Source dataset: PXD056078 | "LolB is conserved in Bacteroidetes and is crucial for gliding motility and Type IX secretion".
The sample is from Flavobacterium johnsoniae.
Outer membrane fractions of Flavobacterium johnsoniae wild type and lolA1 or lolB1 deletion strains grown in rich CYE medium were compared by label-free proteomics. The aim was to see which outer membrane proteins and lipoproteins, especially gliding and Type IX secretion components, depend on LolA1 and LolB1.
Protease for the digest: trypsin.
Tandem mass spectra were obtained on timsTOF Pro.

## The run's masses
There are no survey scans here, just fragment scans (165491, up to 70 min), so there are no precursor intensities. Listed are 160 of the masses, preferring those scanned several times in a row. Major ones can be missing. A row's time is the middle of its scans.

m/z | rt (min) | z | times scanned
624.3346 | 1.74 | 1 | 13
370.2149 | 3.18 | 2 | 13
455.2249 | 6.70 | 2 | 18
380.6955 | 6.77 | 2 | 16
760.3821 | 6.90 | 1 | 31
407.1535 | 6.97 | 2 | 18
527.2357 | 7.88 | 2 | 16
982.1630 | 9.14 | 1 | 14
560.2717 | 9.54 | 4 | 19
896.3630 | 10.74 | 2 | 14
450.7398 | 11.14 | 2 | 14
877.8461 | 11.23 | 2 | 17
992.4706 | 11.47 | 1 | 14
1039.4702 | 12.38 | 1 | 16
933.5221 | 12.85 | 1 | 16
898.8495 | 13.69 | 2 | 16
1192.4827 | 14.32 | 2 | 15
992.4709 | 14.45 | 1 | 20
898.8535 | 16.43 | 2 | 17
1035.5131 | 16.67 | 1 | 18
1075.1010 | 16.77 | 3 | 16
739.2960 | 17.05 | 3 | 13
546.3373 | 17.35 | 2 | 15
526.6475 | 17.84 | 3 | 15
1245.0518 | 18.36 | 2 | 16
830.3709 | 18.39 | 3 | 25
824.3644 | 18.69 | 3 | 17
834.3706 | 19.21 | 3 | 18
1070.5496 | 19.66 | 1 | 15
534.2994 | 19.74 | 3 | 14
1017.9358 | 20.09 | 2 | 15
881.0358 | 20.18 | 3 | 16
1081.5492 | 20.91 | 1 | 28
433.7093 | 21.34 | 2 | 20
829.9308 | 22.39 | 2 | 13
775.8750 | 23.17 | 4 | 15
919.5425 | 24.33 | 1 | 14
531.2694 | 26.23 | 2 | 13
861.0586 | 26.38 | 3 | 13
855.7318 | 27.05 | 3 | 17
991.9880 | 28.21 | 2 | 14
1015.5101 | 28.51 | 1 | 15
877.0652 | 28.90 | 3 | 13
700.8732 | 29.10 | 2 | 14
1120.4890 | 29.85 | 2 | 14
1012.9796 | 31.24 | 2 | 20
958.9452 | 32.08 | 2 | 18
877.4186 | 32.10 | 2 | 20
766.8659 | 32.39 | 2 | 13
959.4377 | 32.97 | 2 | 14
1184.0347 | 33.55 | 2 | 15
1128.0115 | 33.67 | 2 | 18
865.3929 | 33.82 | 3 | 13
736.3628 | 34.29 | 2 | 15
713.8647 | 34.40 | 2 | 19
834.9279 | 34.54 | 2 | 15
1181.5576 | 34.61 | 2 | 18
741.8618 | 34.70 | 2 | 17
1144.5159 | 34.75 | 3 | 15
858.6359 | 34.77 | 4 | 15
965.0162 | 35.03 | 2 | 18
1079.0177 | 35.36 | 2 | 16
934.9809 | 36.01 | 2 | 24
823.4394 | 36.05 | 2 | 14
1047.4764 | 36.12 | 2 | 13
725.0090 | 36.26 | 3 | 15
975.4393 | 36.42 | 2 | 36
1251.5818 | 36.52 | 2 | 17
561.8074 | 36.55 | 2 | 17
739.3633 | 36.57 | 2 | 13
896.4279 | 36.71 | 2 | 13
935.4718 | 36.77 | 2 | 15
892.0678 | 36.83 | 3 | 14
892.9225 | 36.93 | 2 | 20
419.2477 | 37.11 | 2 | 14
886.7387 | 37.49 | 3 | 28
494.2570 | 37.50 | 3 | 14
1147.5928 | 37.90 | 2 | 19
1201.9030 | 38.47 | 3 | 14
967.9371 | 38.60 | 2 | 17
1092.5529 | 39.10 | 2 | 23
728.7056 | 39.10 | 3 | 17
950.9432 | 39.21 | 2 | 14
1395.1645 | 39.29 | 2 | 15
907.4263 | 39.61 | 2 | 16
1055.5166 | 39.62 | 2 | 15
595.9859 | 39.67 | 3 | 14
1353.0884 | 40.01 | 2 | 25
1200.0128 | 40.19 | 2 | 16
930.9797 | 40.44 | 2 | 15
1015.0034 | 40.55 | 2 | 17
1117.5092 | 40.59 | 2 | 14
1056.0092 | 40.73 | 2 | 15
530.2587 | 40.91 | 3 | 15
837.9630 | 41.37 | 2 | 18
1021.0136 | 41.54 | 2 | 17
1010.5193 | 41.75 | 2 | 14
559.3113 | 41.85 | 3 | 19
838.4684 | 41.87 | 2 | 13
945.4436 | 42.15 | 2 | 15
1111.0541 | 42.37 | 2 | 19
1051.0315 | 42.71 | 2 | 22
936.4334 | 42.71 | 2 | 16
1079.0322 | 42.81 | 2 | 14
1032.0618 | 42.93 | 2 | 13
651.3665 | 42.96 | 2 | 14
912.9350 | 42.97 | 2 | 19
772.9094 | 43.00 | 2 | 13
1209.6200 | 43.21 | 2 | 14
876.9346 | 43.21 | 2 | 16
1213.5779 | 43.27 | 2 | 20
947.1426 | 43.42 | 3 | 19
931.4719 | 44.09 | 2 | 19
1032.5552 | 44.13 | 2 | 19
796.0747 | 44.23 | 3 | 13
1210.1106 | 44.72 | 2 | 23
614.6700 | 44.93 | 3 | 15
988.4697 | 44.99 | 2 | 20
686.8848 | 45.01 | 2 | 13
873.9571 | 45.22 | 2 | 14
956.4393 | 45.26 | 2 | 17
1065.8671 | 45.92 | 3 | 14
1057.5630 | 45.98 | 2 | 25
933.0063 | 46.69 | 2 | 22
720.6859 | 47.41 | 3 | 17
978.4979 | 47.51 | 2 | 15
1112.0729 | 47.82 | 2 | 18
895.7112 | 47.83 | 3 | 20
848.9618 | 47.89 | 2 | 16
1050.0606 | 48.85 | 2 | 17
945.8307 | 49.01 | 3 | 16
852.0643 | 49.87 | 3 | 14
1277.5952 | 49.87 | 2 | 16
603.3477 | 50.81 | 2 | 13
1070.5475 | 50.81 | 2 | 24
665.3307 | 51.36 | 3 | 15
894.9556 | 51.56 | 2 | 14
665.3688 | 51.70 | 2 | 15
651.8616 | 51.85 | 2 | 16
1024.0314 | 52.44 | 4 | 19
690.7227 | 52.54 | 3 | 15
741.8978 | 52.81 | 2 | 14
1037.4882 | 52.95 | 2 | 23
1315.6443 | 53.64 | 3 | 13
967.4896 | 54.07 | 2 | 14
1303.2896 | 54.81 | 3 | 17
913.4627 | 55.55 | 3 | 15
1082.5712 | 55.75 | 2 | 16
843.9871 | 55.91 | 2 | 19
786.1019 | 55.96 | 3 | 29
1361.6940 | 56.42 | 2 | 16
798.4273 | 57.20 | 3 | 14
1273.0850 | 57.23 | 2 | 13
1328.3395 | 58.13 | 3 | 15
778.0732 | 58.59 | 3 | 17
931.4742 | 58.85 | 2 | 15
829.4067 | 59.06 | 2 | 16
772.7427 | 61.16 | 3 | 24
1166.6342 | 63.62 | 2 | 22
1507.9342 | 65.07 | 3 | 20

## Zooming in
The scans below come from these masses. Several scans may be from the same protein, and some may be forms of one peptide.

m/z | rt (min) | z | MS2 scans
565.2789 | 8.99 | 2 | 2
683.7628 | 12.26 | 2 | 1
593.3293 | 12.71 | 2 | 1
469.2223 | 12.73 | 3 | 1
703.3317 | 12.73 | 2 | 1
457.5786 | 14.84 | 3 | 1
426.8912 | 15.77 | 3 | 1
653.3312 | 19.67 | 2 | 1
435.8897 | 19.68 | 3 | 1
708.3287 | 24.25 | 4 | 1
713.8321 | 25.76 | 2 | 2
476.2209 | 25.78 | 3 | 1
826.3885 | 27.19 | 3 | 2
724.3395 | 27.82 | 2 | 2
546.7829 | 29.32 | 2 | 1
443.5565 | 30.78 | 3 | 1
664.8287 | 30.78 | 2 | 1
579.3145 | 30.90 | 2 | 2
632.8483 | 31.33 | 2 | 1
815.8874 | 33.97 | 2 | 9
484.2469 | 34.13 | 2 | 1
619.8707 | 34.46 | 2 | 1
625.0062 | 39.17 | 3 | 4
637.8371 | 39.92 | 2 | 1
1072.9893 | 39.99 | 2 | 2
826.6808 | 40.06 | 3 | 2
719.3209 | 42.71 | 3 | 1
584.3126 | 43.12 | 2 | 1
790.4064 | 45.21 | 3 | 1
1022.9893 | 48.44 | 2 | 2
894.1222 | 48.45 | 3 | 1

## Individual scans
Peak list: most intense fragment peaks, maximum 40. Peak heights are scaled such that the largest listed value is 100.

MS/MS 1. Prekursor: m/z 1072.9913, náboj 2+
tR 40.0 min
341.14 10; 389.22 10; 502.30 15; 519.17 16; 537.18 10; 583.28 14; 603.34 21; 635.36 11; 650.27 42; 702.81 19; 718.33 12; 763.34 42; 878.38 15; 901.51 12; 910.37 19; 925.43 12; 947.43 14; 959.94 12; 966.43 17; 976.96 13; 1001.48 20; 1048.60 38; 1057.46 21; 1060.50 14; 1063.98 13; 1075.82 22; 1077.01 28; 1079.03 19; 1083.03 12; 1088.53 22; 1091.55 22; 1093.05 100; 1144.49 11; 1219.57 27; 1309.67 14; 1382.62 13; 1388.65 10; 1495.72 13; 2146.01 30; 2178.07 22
Match: EYDEIIYMSPDGETLNQK [very high]
Source protein: tRNA (guanine-N(1)-)-methyltransferase (trmD, A5FHV7)
Annotation: {"650.27": "b5", "763.34": "b6", "1219.57": "y11", "1088.53": "y10", "603.34": "y5", "1057.46": "b8", "1001.48": "y9", "519.17": "b4-H2O", "502.30": "y4", "1382.62": "y12", "1063.98": "precursor-H2O 2+", "1495.72": "y13", "1144.49": "b9", "537.18": "b4", "389.22": "y3"}

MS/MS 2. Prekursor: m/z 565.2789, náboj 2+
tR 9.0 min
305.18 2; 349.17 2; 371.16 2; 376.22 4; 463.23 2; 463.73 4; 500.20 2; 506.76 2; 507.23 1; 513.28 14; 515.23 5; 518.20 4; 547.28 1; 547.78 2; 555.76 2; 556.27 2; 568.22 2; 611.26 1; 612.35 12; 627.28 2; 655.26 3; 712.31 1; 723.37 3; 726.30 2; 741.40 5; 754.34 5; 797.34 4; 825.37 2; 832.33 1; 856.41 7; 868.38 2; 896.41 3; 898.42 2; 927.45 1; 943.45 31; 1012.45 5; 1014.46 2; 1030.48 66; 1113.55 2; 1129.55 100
Match: VSSDEVHAASK [very high]
Source protein: Candidate beta-xylosidase Glycoside hydrolase family 3 (Fjoh_3874, A5FD30)
Annotation: {"1129.55": "precursor", "1030.48": "y10", "943.45": "y9", "513.28": "y5", "612.35": "y6", "856.41": "y8", "741.40": "y7", "754.34": "b7", "518.20": "b5", "376.22": "y4", "896.41": "b9", "723.37": "y7-H2O", "305.18": "y3", "556.27": "precursor-H2O 2+", "463.23": "y9-H2O 2+", "825.37": "b8", "371.16": "b4-H2O", "500.20": "b5-H2O", "507.23": "y10-NH3 2+"}

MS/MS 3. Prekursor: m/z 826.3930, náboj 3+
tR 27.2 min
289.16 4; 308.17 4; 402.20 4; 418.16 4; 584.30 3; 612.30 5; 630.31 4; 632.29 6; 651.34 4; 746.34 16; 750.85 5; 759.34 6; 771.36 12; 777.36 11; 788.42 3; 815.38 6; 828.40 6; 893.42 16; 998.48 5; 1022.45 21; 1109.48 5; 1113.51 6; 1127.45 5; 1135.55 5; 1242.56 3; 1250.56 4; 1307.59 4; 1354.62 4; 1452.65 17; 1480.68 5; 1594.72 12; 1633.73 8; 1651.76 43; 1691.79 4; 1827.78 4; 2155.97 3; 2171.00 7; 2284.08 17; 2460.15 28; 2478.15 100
Match: none found
Some peaks fit a peptide that may have been co-isolated: VTGSGDIEFNEDVNR, 2+, precursor 826.38. Ions: y2 289.16, b5 402.20, b7 630.31, y6 746.34, y7 893.42, y8 1022.45, y10 1250.56, y11 1307.59

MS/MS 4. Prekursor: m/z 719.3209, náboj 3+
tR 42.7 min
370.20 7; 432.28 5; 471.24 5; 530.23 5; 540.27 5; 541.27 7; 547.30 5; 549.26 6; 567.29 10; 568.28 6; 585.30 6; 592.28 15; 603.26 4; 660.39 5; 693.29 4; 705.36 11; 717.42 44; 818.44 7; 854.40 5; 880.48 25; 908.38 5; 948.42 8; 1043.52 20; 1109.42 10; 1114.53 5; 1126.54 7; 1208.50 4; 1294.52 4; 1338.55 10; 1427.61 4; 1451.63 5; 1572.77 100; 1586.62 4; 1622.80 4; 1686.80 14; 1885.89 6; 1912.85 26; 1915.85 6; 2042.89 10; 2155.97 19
Match: unassigned

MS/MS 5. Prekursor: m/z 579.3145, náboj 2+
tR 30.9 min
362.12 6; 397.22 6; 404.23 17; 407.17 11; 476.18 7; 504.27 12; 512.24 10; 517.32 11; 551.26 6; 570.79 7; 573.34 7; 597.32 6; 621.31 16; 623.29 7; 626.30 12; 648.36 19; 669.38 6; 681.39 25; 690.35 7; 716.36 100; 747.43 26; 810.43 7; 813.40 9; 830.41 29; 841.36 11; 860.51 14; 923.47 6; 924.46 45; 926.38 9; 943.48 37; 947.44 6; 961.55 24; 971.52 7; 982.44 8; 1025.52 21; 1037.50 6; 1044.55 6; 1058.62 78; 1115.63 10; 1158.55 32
Match: ITLNPDTDLR [very high]
Source protein: Histidine kinase-, DNA gyrase B-, and HSP90-like ATPase (Fjoh_3010, A5FFI5)
Annotation: {"716.36": "y6", "943.48": "y8", "830.41": "y7", "504.27": "y4", "570.79": "precursor-NH3 2+", "1044.55": "y9"}

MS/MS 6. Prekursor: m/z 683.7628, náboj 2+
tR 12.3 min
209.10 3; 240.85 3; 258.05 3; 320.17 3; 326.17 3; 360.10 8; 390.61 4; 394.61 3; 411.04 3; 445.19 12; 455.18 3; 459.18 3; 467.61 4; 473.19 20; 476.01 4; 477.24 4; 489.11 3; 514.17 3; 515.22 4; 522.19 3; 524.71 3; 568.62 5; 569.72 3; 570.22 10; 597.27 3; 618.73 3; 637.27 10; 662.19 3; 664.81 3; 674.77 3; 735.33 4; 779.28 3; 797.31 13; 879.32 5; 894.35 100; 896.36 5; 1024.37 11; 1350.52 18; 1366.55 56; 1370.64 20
Match: LDDEPC[Carbamidomethyl]C[Carbamidomethyl]SNTR [high]
Source protein: Candidate beta-xylosidase Glycoside hydrolase family 3 (Fjoh_3874, A5FD30)
Annotation: {"894.35": "y7", "473.19": "b4", "797.31": "y6", "445.19": "a4", "637.27": "y5", "360.10": "DDE internal", "477.24": "y4", "455.18": "b4-H2O", "674.77": "precursor-H2O 2+", "779.28": "y6-H2O", "569.72": "y9 2+"}

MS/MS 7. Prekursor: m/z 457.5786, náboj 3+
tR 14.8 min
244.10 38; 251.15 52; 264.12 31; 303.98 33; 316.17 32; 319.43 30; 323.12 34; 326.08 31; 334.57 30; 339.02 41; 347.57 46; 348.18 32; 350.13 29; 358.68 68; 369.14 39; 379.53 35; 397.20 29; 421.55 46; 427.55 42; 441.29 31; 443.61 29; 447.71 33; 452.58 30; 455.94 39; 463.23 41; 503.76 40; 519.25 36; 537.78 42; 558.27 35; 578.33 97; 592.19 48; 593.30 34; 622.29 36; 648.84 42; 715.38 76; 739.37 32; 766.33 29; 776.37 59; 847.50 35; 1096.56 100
Match: GNKNEIHFVQGK [low]
Source protein: Histidine kinase-, DNA gyrase B-, and HSP90-like ATPase (Fjoh_3010, A5FFI5), if the peptide is right
Annotation: {"578.33": "y5", "715.38": "y6", "776.37": "b7-NH3", "648.84": "y11-NH3 2+", "397.20": "b7 2+"}

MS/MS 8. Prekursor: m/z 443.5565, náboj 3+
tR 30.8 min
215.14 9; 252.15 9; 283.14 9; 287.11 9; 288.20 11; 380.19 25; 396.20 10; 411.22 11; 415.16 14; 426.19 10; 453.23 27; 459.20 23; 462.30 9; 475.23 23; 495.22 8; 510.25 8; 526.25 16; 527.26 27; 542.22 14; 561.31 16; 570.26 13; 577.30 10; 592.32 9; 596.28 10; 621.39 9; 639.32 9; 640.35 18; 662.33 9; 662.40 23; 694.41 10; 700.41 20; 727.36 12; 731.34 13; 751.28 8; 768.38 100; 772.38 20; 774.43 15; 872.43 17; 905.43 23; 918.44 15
Match: YFLHEIDTYK [very high]
Source protein: Iron-regulated ABC transporter permease protein SufD (SAMN05444388_101762, A0A1M5H9W3)
Annotation: {"768.38": "y6", "453.23": "y7 2+", "380.19": "LHE internal", "905.43": "y7", "526.25": "y4", "918.44": "b7", "411.22": "y3", "283.14": "a2", "510.25": "b8 2+", "495.22": "HEID internal"}

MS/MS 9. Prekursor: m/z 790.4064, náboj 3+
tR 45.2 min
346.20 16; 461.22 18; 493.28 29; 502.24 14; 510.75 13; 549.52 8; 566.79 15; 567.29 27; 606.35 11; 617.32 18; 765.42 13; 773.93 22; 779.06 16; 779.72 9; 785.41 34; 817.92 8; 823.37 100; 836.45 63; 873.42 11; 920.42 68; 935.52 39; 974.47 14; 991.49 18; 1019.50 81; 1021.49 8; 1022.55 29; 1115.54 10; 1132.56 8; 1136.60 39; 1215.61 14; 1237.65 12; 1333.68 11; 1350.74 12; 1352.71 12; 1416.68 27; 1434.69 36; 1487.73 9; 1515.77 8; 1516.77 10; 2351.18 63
Match: HQSLNENPVLTNSVTEIFAQK [very high]
Source protein: Iron-regulated ABC transporter permease protein SufD (SAMN05444388_101762, A0A1M5H9W3)
Annotation: {"823.37": "b7", "1019.50": "b9", "920.42": "b8", "836.45": "y7", "935.52": "y8", "1136.60": "y10", "1434.69": "b13", "493.28": "y4", "1022.55": "y9", "1416.68": "b13-H2O", "773.93": "y14 2+", "617.32": "b11 2+", "991.49": "a9", "346.20": "y3", "566.79": "b10 2+", "1215.61": "b11-H2O", "765.42": "y14-NH3 2+", "1237.65": "y11", "1350.74": "y12", "606.35": "y5", "1333.68": "y12-NH3", "873.42": "b16-H2O 2+", "1516.77": "b14-H2O iso1", "1115.54": "b10-NH3", "1515.77": "b14-H2O", "1132.56": "b10", "817.92": "b15 2+"}

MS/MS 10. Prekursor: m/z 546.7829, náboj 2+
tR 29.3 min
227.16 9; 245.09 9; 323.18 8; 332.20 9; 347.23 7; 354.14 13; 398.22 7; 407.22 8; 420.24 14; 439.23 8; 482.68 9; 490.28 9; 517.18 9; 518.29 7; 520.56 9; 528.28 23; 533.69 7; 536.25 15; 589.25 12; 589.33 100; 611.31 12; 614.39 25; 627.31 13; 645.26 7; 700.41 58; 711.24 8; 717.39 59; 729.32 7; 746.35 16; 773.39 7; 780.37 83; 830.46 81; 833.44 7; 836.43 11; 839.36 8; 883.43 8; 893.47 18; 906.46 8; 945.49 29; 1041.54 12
Match: FDIQAGNLSK [high]
Source protein: Candidate beta-xylosidase Glycoside hydrolase family 3 (Fjoh_3874, A5FD30)
Annotation: {"589.33": "y6", "717.39": "y7", "945.49": "y9", "746.35": "b7", "245.09": "b2-H2O", "518.29": "y5", "347.23": "y3", "729.32": "b7-NH3"}

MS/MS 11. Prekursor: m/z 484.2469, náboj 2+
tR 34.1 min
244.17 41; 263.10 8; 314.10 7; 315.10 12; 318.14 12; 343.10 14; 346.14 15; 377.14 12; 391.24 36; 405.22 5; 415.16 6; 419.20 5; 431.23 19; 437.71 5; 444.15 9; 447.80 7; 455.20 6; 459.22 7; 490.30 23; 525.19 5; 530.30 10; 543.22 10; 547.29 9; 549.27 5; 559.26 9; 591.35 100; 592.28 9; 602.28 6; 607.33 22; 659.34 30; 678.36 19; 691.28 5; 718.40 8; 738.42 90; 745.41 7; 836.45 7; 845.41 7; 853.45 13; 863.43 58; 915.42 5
Match: NDFTVFPK [very high]
Source protein: Iron-regulated ABC transporter permease protein SufD (SAMN05444388_101762, A0A1M5H9W3)
Annotation: {"591.35": "y5", "738.42": "y6", "244.17": "y2", "391.24": "y3", "490.30": "y4", "853.45": "y7", "377.14": "b3", "559.26": "b5-H2O", "263.10": "DF internal"}

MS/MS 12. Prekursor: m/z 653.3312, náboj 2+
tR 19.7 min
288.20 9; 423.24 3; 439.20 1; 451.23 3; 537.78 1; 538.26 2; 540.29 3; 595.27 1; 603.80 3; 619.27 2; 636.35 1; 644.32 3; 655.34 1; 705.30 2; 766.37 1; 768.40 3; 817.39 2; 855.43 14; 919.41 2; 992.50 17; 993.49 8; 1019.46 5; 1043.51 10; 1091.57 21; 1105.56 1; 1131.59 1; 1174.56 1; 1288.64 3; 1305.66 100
Match: VDVHSDLHDIR [very high]
Source protein: Iron-regulated ABC transporter permease protein SufD (SAMN05444388_101762, A0A1M5H9W3)
Annotation: {"1305.66": "precursor", "1091.57": "y9", "992.50": "y8", "855.43": "y7", "288.20": "y2", "644.32": "precursor-H2O 2+", "540.29": "y4", "768.40": "y6", "603.80": "y10 2+", "423.24": "a4", "451.23": "b4", "538.26": "b5", "636.35": "y5-NH3", "439.20": "DVHS internal", "766.37": "b7"}

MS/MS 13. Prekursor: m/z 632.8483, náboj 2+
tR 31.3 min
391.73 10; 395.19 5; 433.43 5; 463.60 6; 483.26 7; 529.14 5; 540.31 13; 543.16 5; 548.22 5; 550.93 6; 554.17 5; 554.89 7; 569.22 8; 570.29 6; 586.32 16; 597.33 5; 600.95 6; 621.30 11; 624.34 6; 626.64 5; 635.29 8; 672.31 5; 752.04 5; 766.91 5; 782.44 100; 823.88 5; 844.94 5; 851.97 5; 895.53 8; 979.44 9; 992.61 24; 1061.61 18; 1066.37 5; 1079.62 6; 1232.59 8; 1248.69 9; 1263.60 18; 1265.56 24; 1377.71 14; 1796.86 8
Match: ANSPIPVPVGGEK [high]
Source protein: Histidine kinase-, DNA gyrase B-, and HSP90-like ATPase (Fjoh_3010, A5FFI5)
Annotation: {"782.44": "y8", "1061.61": "y11-H2O", "586.32": "y6", "540.31": "y11 2+", "391.73": "y8 2+", "895.53": "y9", "483.26": "b5", "1079.62": "y11", "624.34": "precursor-NH3 2+", "597.33": "y12 2+"}

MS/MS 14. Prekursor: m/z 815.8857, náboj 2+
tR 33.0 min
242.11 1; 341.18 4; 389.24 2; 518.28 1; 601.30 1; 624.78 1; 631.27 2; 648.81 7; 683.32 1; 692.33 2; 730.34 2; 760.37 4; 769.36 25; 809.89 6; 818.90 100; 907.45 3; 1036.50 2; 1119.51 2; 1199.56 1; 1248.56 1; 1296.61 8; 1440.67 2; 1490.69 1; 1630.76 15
Match: NSDKLGDFEDYSLK [low]
Source protein: Candidate beta-xylosidase Glycoside hydrolase family 3 (Fjoh_3874, A5FD30), if the peptide is right
Annotation: {"1630.76": "precursor", "730.34": "b7"}

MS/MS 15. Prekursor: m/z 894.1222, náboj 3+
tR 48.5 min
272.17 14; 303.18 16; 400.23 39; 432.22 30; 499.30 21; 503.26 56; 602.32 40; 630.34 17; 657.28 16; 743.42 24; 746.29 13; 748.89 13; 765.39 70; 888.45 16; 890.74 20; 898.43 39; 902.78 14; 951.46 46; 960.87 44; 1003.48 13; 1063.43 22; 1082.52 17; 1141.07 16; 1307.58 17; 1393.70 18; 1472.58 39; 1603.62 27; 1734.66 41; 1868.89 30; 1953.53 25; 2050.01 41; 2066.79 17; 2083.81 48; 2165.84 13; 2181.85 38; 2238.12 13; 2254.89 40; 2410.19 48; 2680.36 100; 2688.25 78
Match: VADKPIEIMYFSTGNEAALMVQPR [low]; VADKPIEIMFFSTGNESALMVQPR [very low]
Source protein: Iron-regulated ABC transporter permease protein SufD (SAMN05444388_101762, A0A1M5H9W3), if the peptide is right
Annotation, assuming the first: {"2680.36": "precursor", "898.43": "b16 2+", "400.23": "y3", "743.42": "y6", "499.30": "y4", "630.34": "y5", "1082.52": "b20-H2O 2+", "1141.07": "b21 2+", "888.45": "precursor-NH3 3+"}

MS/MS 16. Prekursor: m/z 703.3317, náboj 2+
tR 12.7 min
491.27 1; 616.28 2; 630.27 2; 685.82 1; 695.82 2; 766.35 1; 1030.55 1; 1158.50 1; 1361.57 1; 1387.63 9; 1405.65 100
Match: WREDAAYEHTK [low]
Source protein: tRNA (guanine-N(1)-)-methyltransferase (trmD, A5FHV7), if the peptide is right
Annotation: {"1405.65": "precursor", "630.27": "b10 2+", "1158.50": "b9"}

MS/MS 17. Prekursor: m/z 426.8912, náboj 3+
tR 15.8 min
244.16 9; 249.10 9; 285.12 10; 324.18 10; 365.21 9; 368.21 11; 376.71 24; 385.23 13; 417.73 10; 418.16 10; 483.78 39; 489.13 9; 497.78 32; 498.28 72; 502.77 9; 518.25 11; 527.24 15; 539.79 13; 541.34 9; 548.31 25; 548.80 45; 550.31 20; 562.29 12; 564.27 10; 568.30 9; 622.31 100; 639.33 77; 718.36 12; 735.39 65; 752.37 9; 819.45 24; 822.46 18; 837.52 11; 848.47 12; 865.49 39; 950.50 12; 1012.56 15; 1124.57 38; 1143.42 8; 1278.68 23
Match: NRRPDLLEEH [very high]
Source protein: tRNA (guanine-N(1)-)-methyltransferase (trmD, A5FHV7)
Annotation: {"622.31": "b5-NH3", "639.33": "b5", "735.39": "b6-NH3", "865.49": "b7", "497.78": "b8 2+", "376.71": "b6 2+", "527.24": "y4", "848.47": "b7-NH3", "562.29": "b9 2+", "285.12": "y2", "568.30": "PDLLE internal"}

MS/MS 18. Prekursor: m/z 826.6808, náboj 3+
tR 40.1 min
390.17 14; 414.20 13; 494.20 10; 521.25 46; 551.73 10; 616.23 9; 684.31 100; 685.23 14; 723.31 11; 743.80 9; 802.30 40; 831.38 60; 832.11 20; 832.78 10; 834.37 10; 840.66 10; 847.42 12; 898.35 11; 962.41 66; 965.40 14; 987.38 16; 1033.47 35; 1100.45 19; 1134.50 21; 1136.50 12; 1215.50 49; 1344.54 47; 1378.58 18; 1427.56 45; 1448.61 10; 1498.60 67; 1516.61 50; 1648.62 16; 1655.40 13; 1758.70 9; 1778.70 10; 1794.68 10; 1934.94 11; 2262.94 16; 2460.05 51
Match: C[Carbamidomethyl]SHGC[Carbamidomethyl]TVGQLDETAMFYMQSR [very high]
Source protein: Iron-regulated ABC transporter permease protein SufD (SAMN05444388_101762, A0A1M5H9W3)
Annotation: {"684.31": "y5", "1498.60": "b14-H2O", "962.41": "y7", "831.38": "y6", "1516.61": "b14", "1215.50": "b11", "1344.54": "b12", "521.25": "y4", "1427.56": "b13-H2O", "802.30": "b7", "1033.47": "y8", "1134.50": "y9", "1100.45": "b10", "1378.58": "y11", "987.38": "b9", "494.20": "b9 2+"}

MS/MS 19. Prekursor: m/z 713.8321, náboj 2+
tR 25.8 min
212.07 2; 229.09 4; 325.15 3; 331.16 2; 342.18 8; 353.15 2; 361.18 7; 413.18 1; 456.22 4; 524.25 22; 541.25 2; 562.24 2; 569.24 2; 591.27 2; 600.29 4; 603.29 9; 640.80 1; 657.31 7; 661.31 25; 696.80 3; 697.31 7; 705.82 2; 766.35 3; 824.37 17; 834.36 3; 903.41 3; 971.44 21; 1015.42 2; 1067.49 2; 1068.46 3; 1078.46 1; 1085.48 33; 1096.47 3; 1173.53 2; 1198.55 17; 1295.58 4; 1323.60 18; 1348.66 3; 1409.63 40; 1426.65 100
Match: NNLNFYHYGER [very high]
Source protein: Iron-regulated ABC transporter permease protein SufD (SAMN05444388_101762, A0A1M5H9W3)
Annotation: {"1426.65": "precursor", "1085.48": "y8", "661.31": "y5", "524.25": "y4", "971.44": "y7", "824.37": "y6", "1198.55": "y9", "603.29": "b5", "342.18": "b3", "361.18": "y3", "456.22": "b4", "1295.58": "y10-NH3", "229.09": "b2", "1068.46": "y8-NH3", "903.41": "b7", "325.15": "b3-NH3", "766.35": "b6", "562.24": "b9 2+", "1067.49": "y8-H2O", "591.27": "y9-NH3 2+", "331.16": "y5 2+"}

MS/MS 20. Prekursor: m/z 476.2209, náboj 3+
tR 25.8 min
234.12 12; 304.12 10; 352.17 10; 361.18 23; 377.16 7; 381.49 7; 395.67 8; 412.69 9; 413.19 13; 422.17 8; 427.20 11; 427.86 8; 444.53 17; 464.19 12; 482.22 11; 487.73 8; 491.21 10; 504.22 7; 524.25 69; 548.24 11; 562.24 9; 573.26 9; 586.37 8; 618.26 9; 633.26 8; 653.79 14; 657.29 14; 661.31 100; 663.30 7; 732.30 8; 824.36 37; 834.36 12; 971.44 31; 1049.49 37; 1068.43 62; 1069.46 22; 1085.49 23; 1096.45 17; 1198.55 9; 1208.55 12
The same neutral mass as scan 19, at another charge and at about the same time. The peaks in common include scan 19's b9 2+, y3, y4, y5, y6, y7, y8 and y9.
Match: NNLNFYHYGER [very high]
Source protein: Iron-regulated ABC transporter permease protein SufD (SAMN05444388_101762, A0A1M5H9W3)
Annotation: {"661.31": "y5", "524.25": "y4", "824.36": "y6", "971.44": "y7", "361.18": "y3", "1085.49": "y8", "1198.55": "y9", "412.69": "y6 2+", "562.24": "b9 2+", "618.26": "b10-NH3 2+"}

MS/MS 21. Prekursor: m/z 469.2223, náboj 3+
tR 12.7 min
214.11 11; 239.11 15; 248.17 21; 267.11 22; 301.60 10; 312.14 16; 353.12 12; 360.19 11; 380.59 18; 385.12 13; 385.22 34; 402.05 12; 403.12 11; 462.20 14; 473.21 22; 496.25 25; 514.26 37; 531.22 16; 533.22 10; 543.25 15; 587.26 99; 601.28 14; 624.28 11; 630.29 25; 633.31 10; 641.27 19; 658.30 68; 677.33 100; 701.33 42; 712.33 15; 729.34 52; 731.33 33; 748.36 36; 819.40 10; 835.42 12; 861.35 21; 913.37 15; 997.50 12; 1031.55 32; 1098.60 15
Match: WREDAAYEHTK [very high]
Source protein: tRNA (guanine-N(1)-)-methyltransferase (trmD, A5FHV7)
Annotation: {"677.33": "y5", "587.26": "b4", "658.30": "b5", "729.34": "b6", "514.26": "y4", "748.36": "y6", "385.22": "y3", "731.33": "y6-NH3", "496.25": "y4-H2O", "267.11": "EH internal", "641.27": "b5-NH3", "531.22": "YEHT internal", "239.11": "HT internal", "601.28": "y10-H2O 2+", "819.40": "y7"}

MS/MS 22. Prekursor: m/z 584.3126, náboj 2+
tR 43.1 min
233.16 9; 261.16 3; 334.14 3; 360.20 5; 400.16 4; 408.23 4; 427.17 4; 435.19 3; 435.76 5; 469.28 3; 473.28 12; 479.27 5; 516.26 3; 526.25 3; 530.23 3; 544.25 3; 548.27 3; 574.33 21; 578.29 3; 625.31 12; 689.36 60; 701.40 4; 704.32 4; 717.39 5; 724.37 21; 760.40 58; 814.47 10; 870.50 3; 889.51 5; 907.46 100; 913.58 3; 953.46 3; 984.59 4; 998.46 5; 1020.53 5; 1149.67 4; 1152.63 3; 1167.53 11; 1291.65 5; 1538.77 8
Match: FLFADTLGAGR [very high]
Source protein: DoxX family protein (Fjoh_2995, A5FFK4)
Annotation: {"907.46": "y9", "689.36": "y7", "760.40": "y8", "574.33": "y6", "473.28": "y5", "233.16": "a2", "360.20": "y4", "479.27": "b4", "1020.53": "y10", "408.23": "b3", "261.16": "b2"}

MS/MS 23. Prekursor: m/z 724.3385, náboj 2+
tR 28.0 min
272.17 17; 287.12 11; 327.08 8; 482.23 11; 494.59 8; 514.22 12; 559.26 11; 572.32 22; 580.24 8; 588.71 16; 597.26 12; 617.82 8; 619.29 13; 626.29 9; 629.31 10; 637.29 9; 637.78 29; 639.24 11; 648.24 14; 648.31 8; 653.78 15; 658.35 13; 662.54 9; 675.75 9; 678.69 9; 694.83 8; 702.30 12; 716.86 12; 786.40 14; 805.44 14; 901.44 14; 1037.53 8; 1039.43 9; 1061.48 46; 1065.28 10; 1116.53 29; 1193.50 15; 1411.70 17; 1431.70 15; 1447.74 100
Match: AALMC[Carbamidomethyl]DQSDAIPR [high]
Source protein: Candidate beta-xylosidase Glycoside hydrolase family 3 (Fjoh_3874, A5FD30)
Annotation: {"1061.48": "y9", "272.17": "y2", "901.44": "y8", "786.40": "y7", "658.35": "y6"}

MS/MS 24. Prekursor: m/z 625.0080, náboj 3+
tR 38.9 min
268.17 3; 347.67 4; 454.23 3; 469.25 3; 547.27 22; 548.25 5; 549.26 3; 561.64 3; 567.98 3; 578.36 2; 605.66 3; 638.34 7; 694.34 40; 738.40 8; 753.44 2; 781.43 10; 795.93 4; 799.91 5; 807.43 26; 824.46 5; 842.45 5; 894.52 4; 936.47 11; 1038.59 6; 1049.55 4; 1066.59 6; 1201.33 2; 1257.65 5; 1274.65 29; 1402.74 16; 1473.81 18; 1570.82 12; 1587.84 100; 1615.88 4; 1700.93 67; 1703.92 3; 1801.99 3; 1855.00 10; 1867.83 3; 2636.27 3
Match: ATINAKPQLEIFADDVK [very high]
Source protein: Iron-regulated ABC transporter permease protein SufD (SAMN05444388_101762, A0A1M5H9W3)
Annotation: {"1587.84": "y14", "1700.93": "y15", "694.34": "y6", "1274.65": "y11", "807.43": "y7", "547.27": "y5", "1473.81": "y13", "1402.74": "y12", "1570.82": "y14-NH3", "936.47": "y8", "1066.59": "b10", "1038.59": "a10", "842.45": "y15-NH3 2+", "1257.65": "y11-NH3", "824.46": "b8", "347.67": "y6 2+", "1049.55": "y9", "1801.99": "y16", "454.23": "b5-NH3", "268.17": "b3-H2O"}

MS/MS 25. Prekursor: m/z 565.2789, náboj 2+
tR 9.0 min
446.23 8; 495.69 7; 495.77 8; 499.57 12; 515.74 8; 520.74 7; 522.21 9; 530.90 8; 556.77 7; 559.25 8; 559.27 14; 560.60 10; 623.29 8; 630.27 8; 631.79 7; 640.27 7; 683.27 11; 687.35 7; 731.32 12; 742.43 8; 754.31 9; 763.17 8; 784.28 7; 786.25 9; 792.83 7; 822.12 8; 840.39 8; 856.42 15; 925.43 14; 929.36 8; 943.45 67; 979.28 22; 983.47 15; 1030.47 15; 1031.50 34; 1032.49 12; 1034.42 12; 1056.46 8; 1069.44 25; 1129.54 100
The same precursor as scan 2 and at about the same time. Shared peaks include scan 2's y8, y9 and y10.
Match: VSSDEVHAASK [high]
Source protein: Candidate beta-xylosidase Glycoside hydrolase family 3 (Fjoh_3874, A5FD30)
Annotation: {"1129.54": "precursor", "943.45": "y9", "856.42": "y8", "1030.47": "y10", "925.43": "y9-H2O", "515.74": "y10 2+", "556.77": "precursor-NH3 2+"}

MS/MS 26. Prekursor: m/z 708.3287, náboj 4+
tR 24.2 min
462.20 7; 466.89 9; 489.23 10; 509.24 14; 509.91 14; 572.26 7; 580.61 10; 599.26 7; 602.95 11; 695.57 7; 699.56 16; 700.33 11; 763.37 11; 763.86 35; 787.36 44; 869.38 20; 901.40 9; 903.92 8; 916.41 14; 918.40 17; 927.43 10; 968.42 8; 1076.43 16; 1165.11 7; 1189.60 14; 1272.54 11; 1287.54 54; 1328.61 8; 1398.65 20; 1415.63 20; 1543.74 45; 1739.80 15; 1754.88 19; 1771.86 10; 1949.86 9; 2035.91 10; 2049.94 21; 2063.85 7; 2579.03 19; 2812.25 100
Match: QHVDHYTLVNHAQPNC[Carbamidomethyl]ESFQDYK [high]
Source protein: Iron-regulated ABC transporter permease protein SufD (SAMN05444388_101762, A0A1M5H9W3)
Annotation: {"1287.54": "y10", "1543.74": "b13", "787.36": "y6", "763.86": "b13-NH3 2+", "1398.65": "b12-NH3", "1415.63": "precursor 2+", "869.38": "y14 2+", "1076.43": "y8", "1189.60": "b10-H2O", "916.41": "y7", "700.33": "y5", "763.37": "b13-H2O 2+", "489.23": "b8-NH3 2+", "1949.86": "y16", "901.40": "y22 3+", "462.20": "b4-H2O"}

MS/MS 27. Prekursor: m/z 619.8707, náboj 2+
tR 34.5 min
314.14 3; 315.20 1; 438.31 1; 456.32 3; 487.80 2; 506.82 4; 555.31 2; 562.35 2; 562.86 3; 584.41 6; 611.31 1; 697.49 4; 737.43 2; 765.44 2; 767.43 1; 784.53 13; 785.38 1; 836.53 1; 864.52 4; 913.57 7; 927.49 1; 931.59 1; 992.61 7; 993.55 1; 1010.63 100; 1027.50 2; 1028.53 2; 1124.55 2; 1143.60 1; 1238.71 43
Match: no reliable match

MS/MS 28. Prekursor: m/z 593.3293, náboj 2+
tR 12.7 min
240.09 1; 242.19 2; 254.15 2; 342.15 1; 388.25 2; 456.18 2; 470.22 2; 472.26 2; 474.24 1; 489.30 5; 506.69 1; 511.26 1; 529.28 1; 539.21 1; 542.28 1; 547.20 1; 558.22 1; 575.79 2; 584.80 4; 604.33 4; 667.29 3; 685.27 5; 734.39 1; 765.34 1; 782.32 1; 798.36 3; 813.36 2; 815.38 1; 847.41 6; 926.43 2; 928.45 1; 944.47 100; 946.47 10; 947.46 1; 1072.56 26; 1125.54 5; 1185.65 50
Match: IKPNEDTQLK [very high]
Source protein: Candidate beta-xylosidase Glycoside hydrolase family 3 (Fjoh_3874, A5FD30)
Annotation: {"944.47": "y8", "1185.65": "precursor", "1072.56": "y9", "847.41": "y7", "489.30": "y4", "604.33": "y5", "584.80": "precursor-NH3 2+", "388.25": "y3", "242.19": "b2", "511.26": "b9-H2O 2+"}

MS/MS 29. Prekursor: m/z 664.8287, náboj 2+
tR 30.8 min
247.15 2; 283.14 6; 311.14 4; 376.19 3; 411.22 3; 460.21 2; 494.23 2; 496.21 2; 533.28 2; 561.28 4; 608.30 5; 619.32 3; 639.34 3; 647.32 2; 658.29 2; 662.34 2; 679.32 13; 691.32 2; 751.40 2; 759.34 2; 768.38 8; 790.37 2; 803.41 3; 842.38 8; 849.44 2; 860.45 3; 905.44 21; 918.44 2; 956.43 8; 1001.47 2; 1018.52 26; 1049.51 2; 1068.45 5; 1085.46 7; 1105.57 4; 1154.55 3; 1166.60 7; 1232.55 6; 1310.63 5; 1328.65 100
The same neutral mass as scan 8, in a different charge state and at about the same time. Shared peaks include scan 8's b7, y3, y6 and y7.
Match: YFLHEIDTYK [very high]
Source protein: Iron-regulated ABC transporter permease protein SufD (SAMN05444388_101762, A0A1M5H9W3)
Annotation: {"1328.65": "precursor", "1018.52": "y8", "905.44": "y7", "768.38": "y6", "283.14": "a2", "311.14": "b2", "561.28": "b4", "411.22": "y3", "803.41": "b6", "639.34": "y5", "918.44": "b7", "1001.47": "b8-H2O", "533.28": "a4"}

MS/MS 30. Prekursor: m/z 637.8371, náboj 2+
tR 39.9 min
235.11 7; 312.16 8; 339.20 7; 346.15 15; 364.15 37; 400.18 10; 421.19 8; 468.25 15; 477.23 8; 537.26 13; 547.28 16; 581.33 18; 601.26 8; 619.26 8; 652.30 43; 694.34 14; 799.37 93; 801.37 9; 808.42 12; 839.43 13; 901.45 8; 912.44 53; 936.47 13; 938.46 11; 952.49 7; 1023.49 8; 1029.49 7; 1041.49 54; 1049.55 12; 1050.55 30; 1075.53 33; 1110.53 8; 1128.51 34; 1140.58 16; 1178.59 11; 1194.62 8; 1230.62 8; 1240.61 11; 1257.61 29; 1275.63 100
Against scan 24, the neutral mass is about 598.34 Da lighter. Shared peaks include that scan's y5, y6, y8 and y9. Moved by the same mass: that scan's b10 to 468.25 (b4 here).
Match: PQLEIFADDVK [high]
Source protein: Iron-regulated ABC transporter permease protein SufD (SAMN05444388_101762, A0A1M5H9W3)
Annotation: {"581.33": "b5", "547.28": "y5", "468.25": "b4", "694.34": "y6", "936.47": "y8", "1049.55": "y9", "1110.53": "b10-H2O", "1029.49": "b9", "339.20": "b3"}

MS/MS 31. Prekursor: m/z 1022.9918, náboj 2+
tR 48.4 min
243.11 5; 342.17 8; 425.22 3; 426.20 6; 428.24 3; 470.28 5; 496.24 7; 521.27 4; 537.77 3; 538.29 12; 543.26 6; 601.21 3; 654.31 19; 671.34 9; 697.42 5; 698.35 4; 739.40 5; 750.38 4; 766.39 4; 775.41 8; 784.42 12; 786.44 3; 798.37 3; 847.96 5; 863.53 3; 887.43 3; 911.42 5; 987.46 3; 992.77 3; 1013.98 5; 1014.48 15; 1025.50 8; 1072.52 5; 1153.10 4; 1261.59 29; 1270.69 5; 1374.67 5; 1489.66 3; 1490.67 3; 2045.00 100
Match: QNVTIDLPASSFEFYDAK [high]
Source protein: Candidate beta-xylosidase Glycoside hydrolase family 3 (Fjoh_3874, A5FD30)
Annotation: {"2045.00": "precursor", "1261.59": "y11", "654.31": "b6-NH3", "1014.48": "precursor-NH3 2+", "784.42": "b7", "538.29": "b5-H2O", "671.34": "b6", "342.17": "b3", "496.24": "y4", "426.20": "b4-NH3", "243.11": "b2", "1013.98": "precursor-H2O 2+", "1374.67": "y12", "1490.67": "y13 iso1", "425.22": "b4-H2O", "1489.66": "y13"}

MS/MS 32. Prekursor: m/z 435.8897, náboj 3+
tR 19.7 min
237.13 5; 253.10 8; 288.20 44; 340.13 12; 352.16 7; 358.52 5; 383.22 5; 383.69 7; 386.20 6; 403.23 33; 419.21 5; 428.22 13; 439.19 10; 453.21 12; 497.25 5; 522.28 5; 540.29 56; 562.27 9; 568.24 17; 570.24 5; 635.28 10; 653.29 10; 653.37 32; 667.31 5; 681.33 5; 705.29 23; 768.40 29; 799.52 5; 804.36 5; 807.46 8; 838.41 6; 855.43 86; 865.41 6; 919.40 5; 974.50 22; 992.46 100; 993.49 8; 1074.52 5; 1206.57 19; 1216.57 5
Same neutral mass as scan 12, in a different charge state and at about the same time. The peaks in common include that scan's y2, y4, y6 and y7.
Match: VDVHSDLHDIR [very high]
Source protein: Iron-regulated ABC transporter permease protein SufD (SAMN05444388_101762, A0A1M5H9W3)
Annotation: {"855.43": "y7", "540.29": "y4", "288.20": "y2", "403.23": "y3", "653.37": "y5", "768.40": "y6", "1206.57": "y10", "428.22": "y7 2+", "340.13": "HSD internal", "453.21": "HSDL internal", "653.29": "b6", "635.28": "b6-H2O", "439.19": "DVHS internal", "352.16": "DVH internal", "383.69": "b7 2+", "386.20": "y3-NH3", "838.41": "y7-NH3", "522.28": "y4-H2O", "237.13": "VH internal"}

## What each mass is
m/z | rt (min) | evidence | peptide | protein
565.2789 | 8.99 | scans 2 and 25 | VSSDEVHAASK | Candidate beta-xylosidase Glycoside hydrolase family 3 (A5FD30)
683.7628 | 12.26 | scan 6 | LDDEPC[Carbamidomethyl]C[Carbamidomethyl]SNTR | Candidate beta-xylosidase Glycoside hydrolase family 3 (A5FD30)
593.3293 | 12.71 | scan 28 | IKPNEDTQLK | Candidate beta-xylosidase Glycoside hydrolase family 3 (A5FD30)
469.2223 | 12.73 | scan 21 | WREDAAYEHTK | trmD
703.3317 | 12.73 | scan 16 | WREDAAYEHTK (uncertain) | trmD, if the peptide is right
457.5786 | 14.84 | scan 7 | GNKNEIHFVQGK (uncertain) | Histidine kinase-, DNA gyrase B-, and HSP90-like ATPase (A5FFI5), if the peptide is right
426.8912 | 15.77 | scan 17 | NRRPDLLEEH | trmD
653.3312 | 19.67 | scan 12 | VDVHSDLHDIR | Iron-regulated ABC transporter permease protein SufD (A0A1M5H9W3)
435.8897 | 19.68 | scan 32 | VDVHSDLHDIR | Iron-regulated ABC transporter permease protein SufD (A0A1M5H9W3)
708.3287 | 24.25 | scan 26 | QHVDHYTLVNHAQPNC[Carbamidomethyl]ESFQDYK | Iron-regulated ABC transporter permease protein SufD (A0A1M5H9W3)
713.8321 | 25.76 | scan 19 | NNLNFYHYGER | Iron-regulated ABC transporter permease protein SufD (A0A1M5H9W3)
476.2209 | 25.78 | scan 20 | NNLNFYHYGER | Iron-regulated ABC transporter permease protein SufD (A0A1M5H9W3)
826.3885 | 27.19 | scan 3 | unknown | -
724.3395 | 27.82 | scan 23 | AALMC[Carbamidomethyl]DQSDAIPR | Candidate beta-xylosidase Glycoside hydrolase family 3 (A5FD30)
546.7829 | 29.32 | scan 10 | FDIQAGNLSK | Candidate beta-xylosidase Glycoside hydrolase family 3 (A5FD30)
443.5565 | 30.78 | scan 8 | YFLHEIDTYK | Iron-regulated ABC transporter permease protein SufD (A0A1M5H9W3)
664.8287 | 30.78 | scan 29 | YFLHEIDTYK | Iron-regulated ABC transporter permease protein SufD (A0A1M5H9W3)
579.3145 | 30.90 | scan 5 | ITLNPDTDLR | Histidine kinase-, DNA gyrase B-, and HSP90-like ATPase (A5FFI5)
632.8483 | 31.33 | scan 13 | ANSPIPVPVGGEK | Histidine kinase-, DNA gyrase B-, and HSP90-like ATPase (A5FFI5)
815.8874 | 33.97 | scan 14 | NSDKLGDFEDYSLK (uncertain) | Candidate beta-xylosidase Glycoside hydrolase family 3 (A5FD30), if the peptide is right
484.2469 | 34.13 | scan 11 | NDFTVFPK | Iron-regulated ABC transporter permease protein SufD (A0A1M5H9W3)
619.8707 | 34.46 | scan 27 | unknown | -
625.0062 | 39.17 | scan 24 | ATINAKPQLEIFADDVK | Iron-regulated ABC transporter permease protein SufD (A0A1M5H9W3)
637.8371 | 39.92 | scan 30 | PQLEIFADDVK | Iron-regulated ABC transporter permease protein SufD (A0A1M5H9W3)
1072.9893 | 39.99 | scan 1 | EYDEIIYMSPDGETLNQK | trmD
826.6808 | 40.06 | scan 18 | C[Carbamidomethyl]SHGC[Carbamidomethyl]TVGQLDETAMFYMQSR | Iron-regulated ABC transporter permease protein SufD (A0A1M5H9W3)
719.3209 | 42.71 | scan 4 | unknown | -
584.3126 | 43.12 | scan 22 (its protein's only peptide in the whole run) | FLFADTLGAGR | DoxX family protein (A5FFK4) (rests on one peptide)
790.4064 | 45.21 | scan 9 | HQSLNENPVLTNSVTEIFAQK | Iron-regulated ABC transporter permease protein SufD (A0A1M5H9W3)
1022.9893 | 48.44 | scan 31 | QNVTIDLPASSFEFYDAK | Candidate beta-xylosidase Glycoside hydrolase family 3 (A5FD30)
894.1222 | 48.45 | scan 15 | VADKPIEIMYFSTGNEAALMVQPR (only a guess) | Iron-regulated ABC transporter permease protein SufD (A0A1M5H9W3), if the peptide is right

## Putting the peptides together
- Scans 1, 17 and 21: 3 peptides of tRNA (guanine-N(1)-)-methyltransferase (trmD, A5FHV7). These scans cover residues 79-96 and 206-226 of its 226 residues. Scan 16 may belong here too.
- Scans 2, 6, 10, 23, 25, 28 and 31: 6 peptides of Candidate beta-xylosidase Glycoside hydrolase family 3 (Fjoh_3874, A5FD30). These scans cover residues 48-60, 239-249, 281-291, 748-757, 760-769 and 815-832 of its 864 residues. Scan 14 may belong here too.
- Scans 5 and 13: 2 peptides of Histidine kinase-, DNA gyrase B-, and HSP90-like ATPase (Fjoh_3010, A5FFI5). These scans cover residues 526-538 and 602-611 of its 793 residues. Scan 7 may belong here too.
- Scans 8, 9, 11, 12, 18, 19, 20, 24, 26, 29, 30 and 32: 9 peptides of Iron-regulated ABC transporter permease protein SufD (SAMN05444388_101762, A0A1M5H9W3). These scans cover residues 18-28, 59-66, 79-88, 201-221, 267-277, 292-314 and 353-390 of its 438 residues. Scan 15 may belong here too.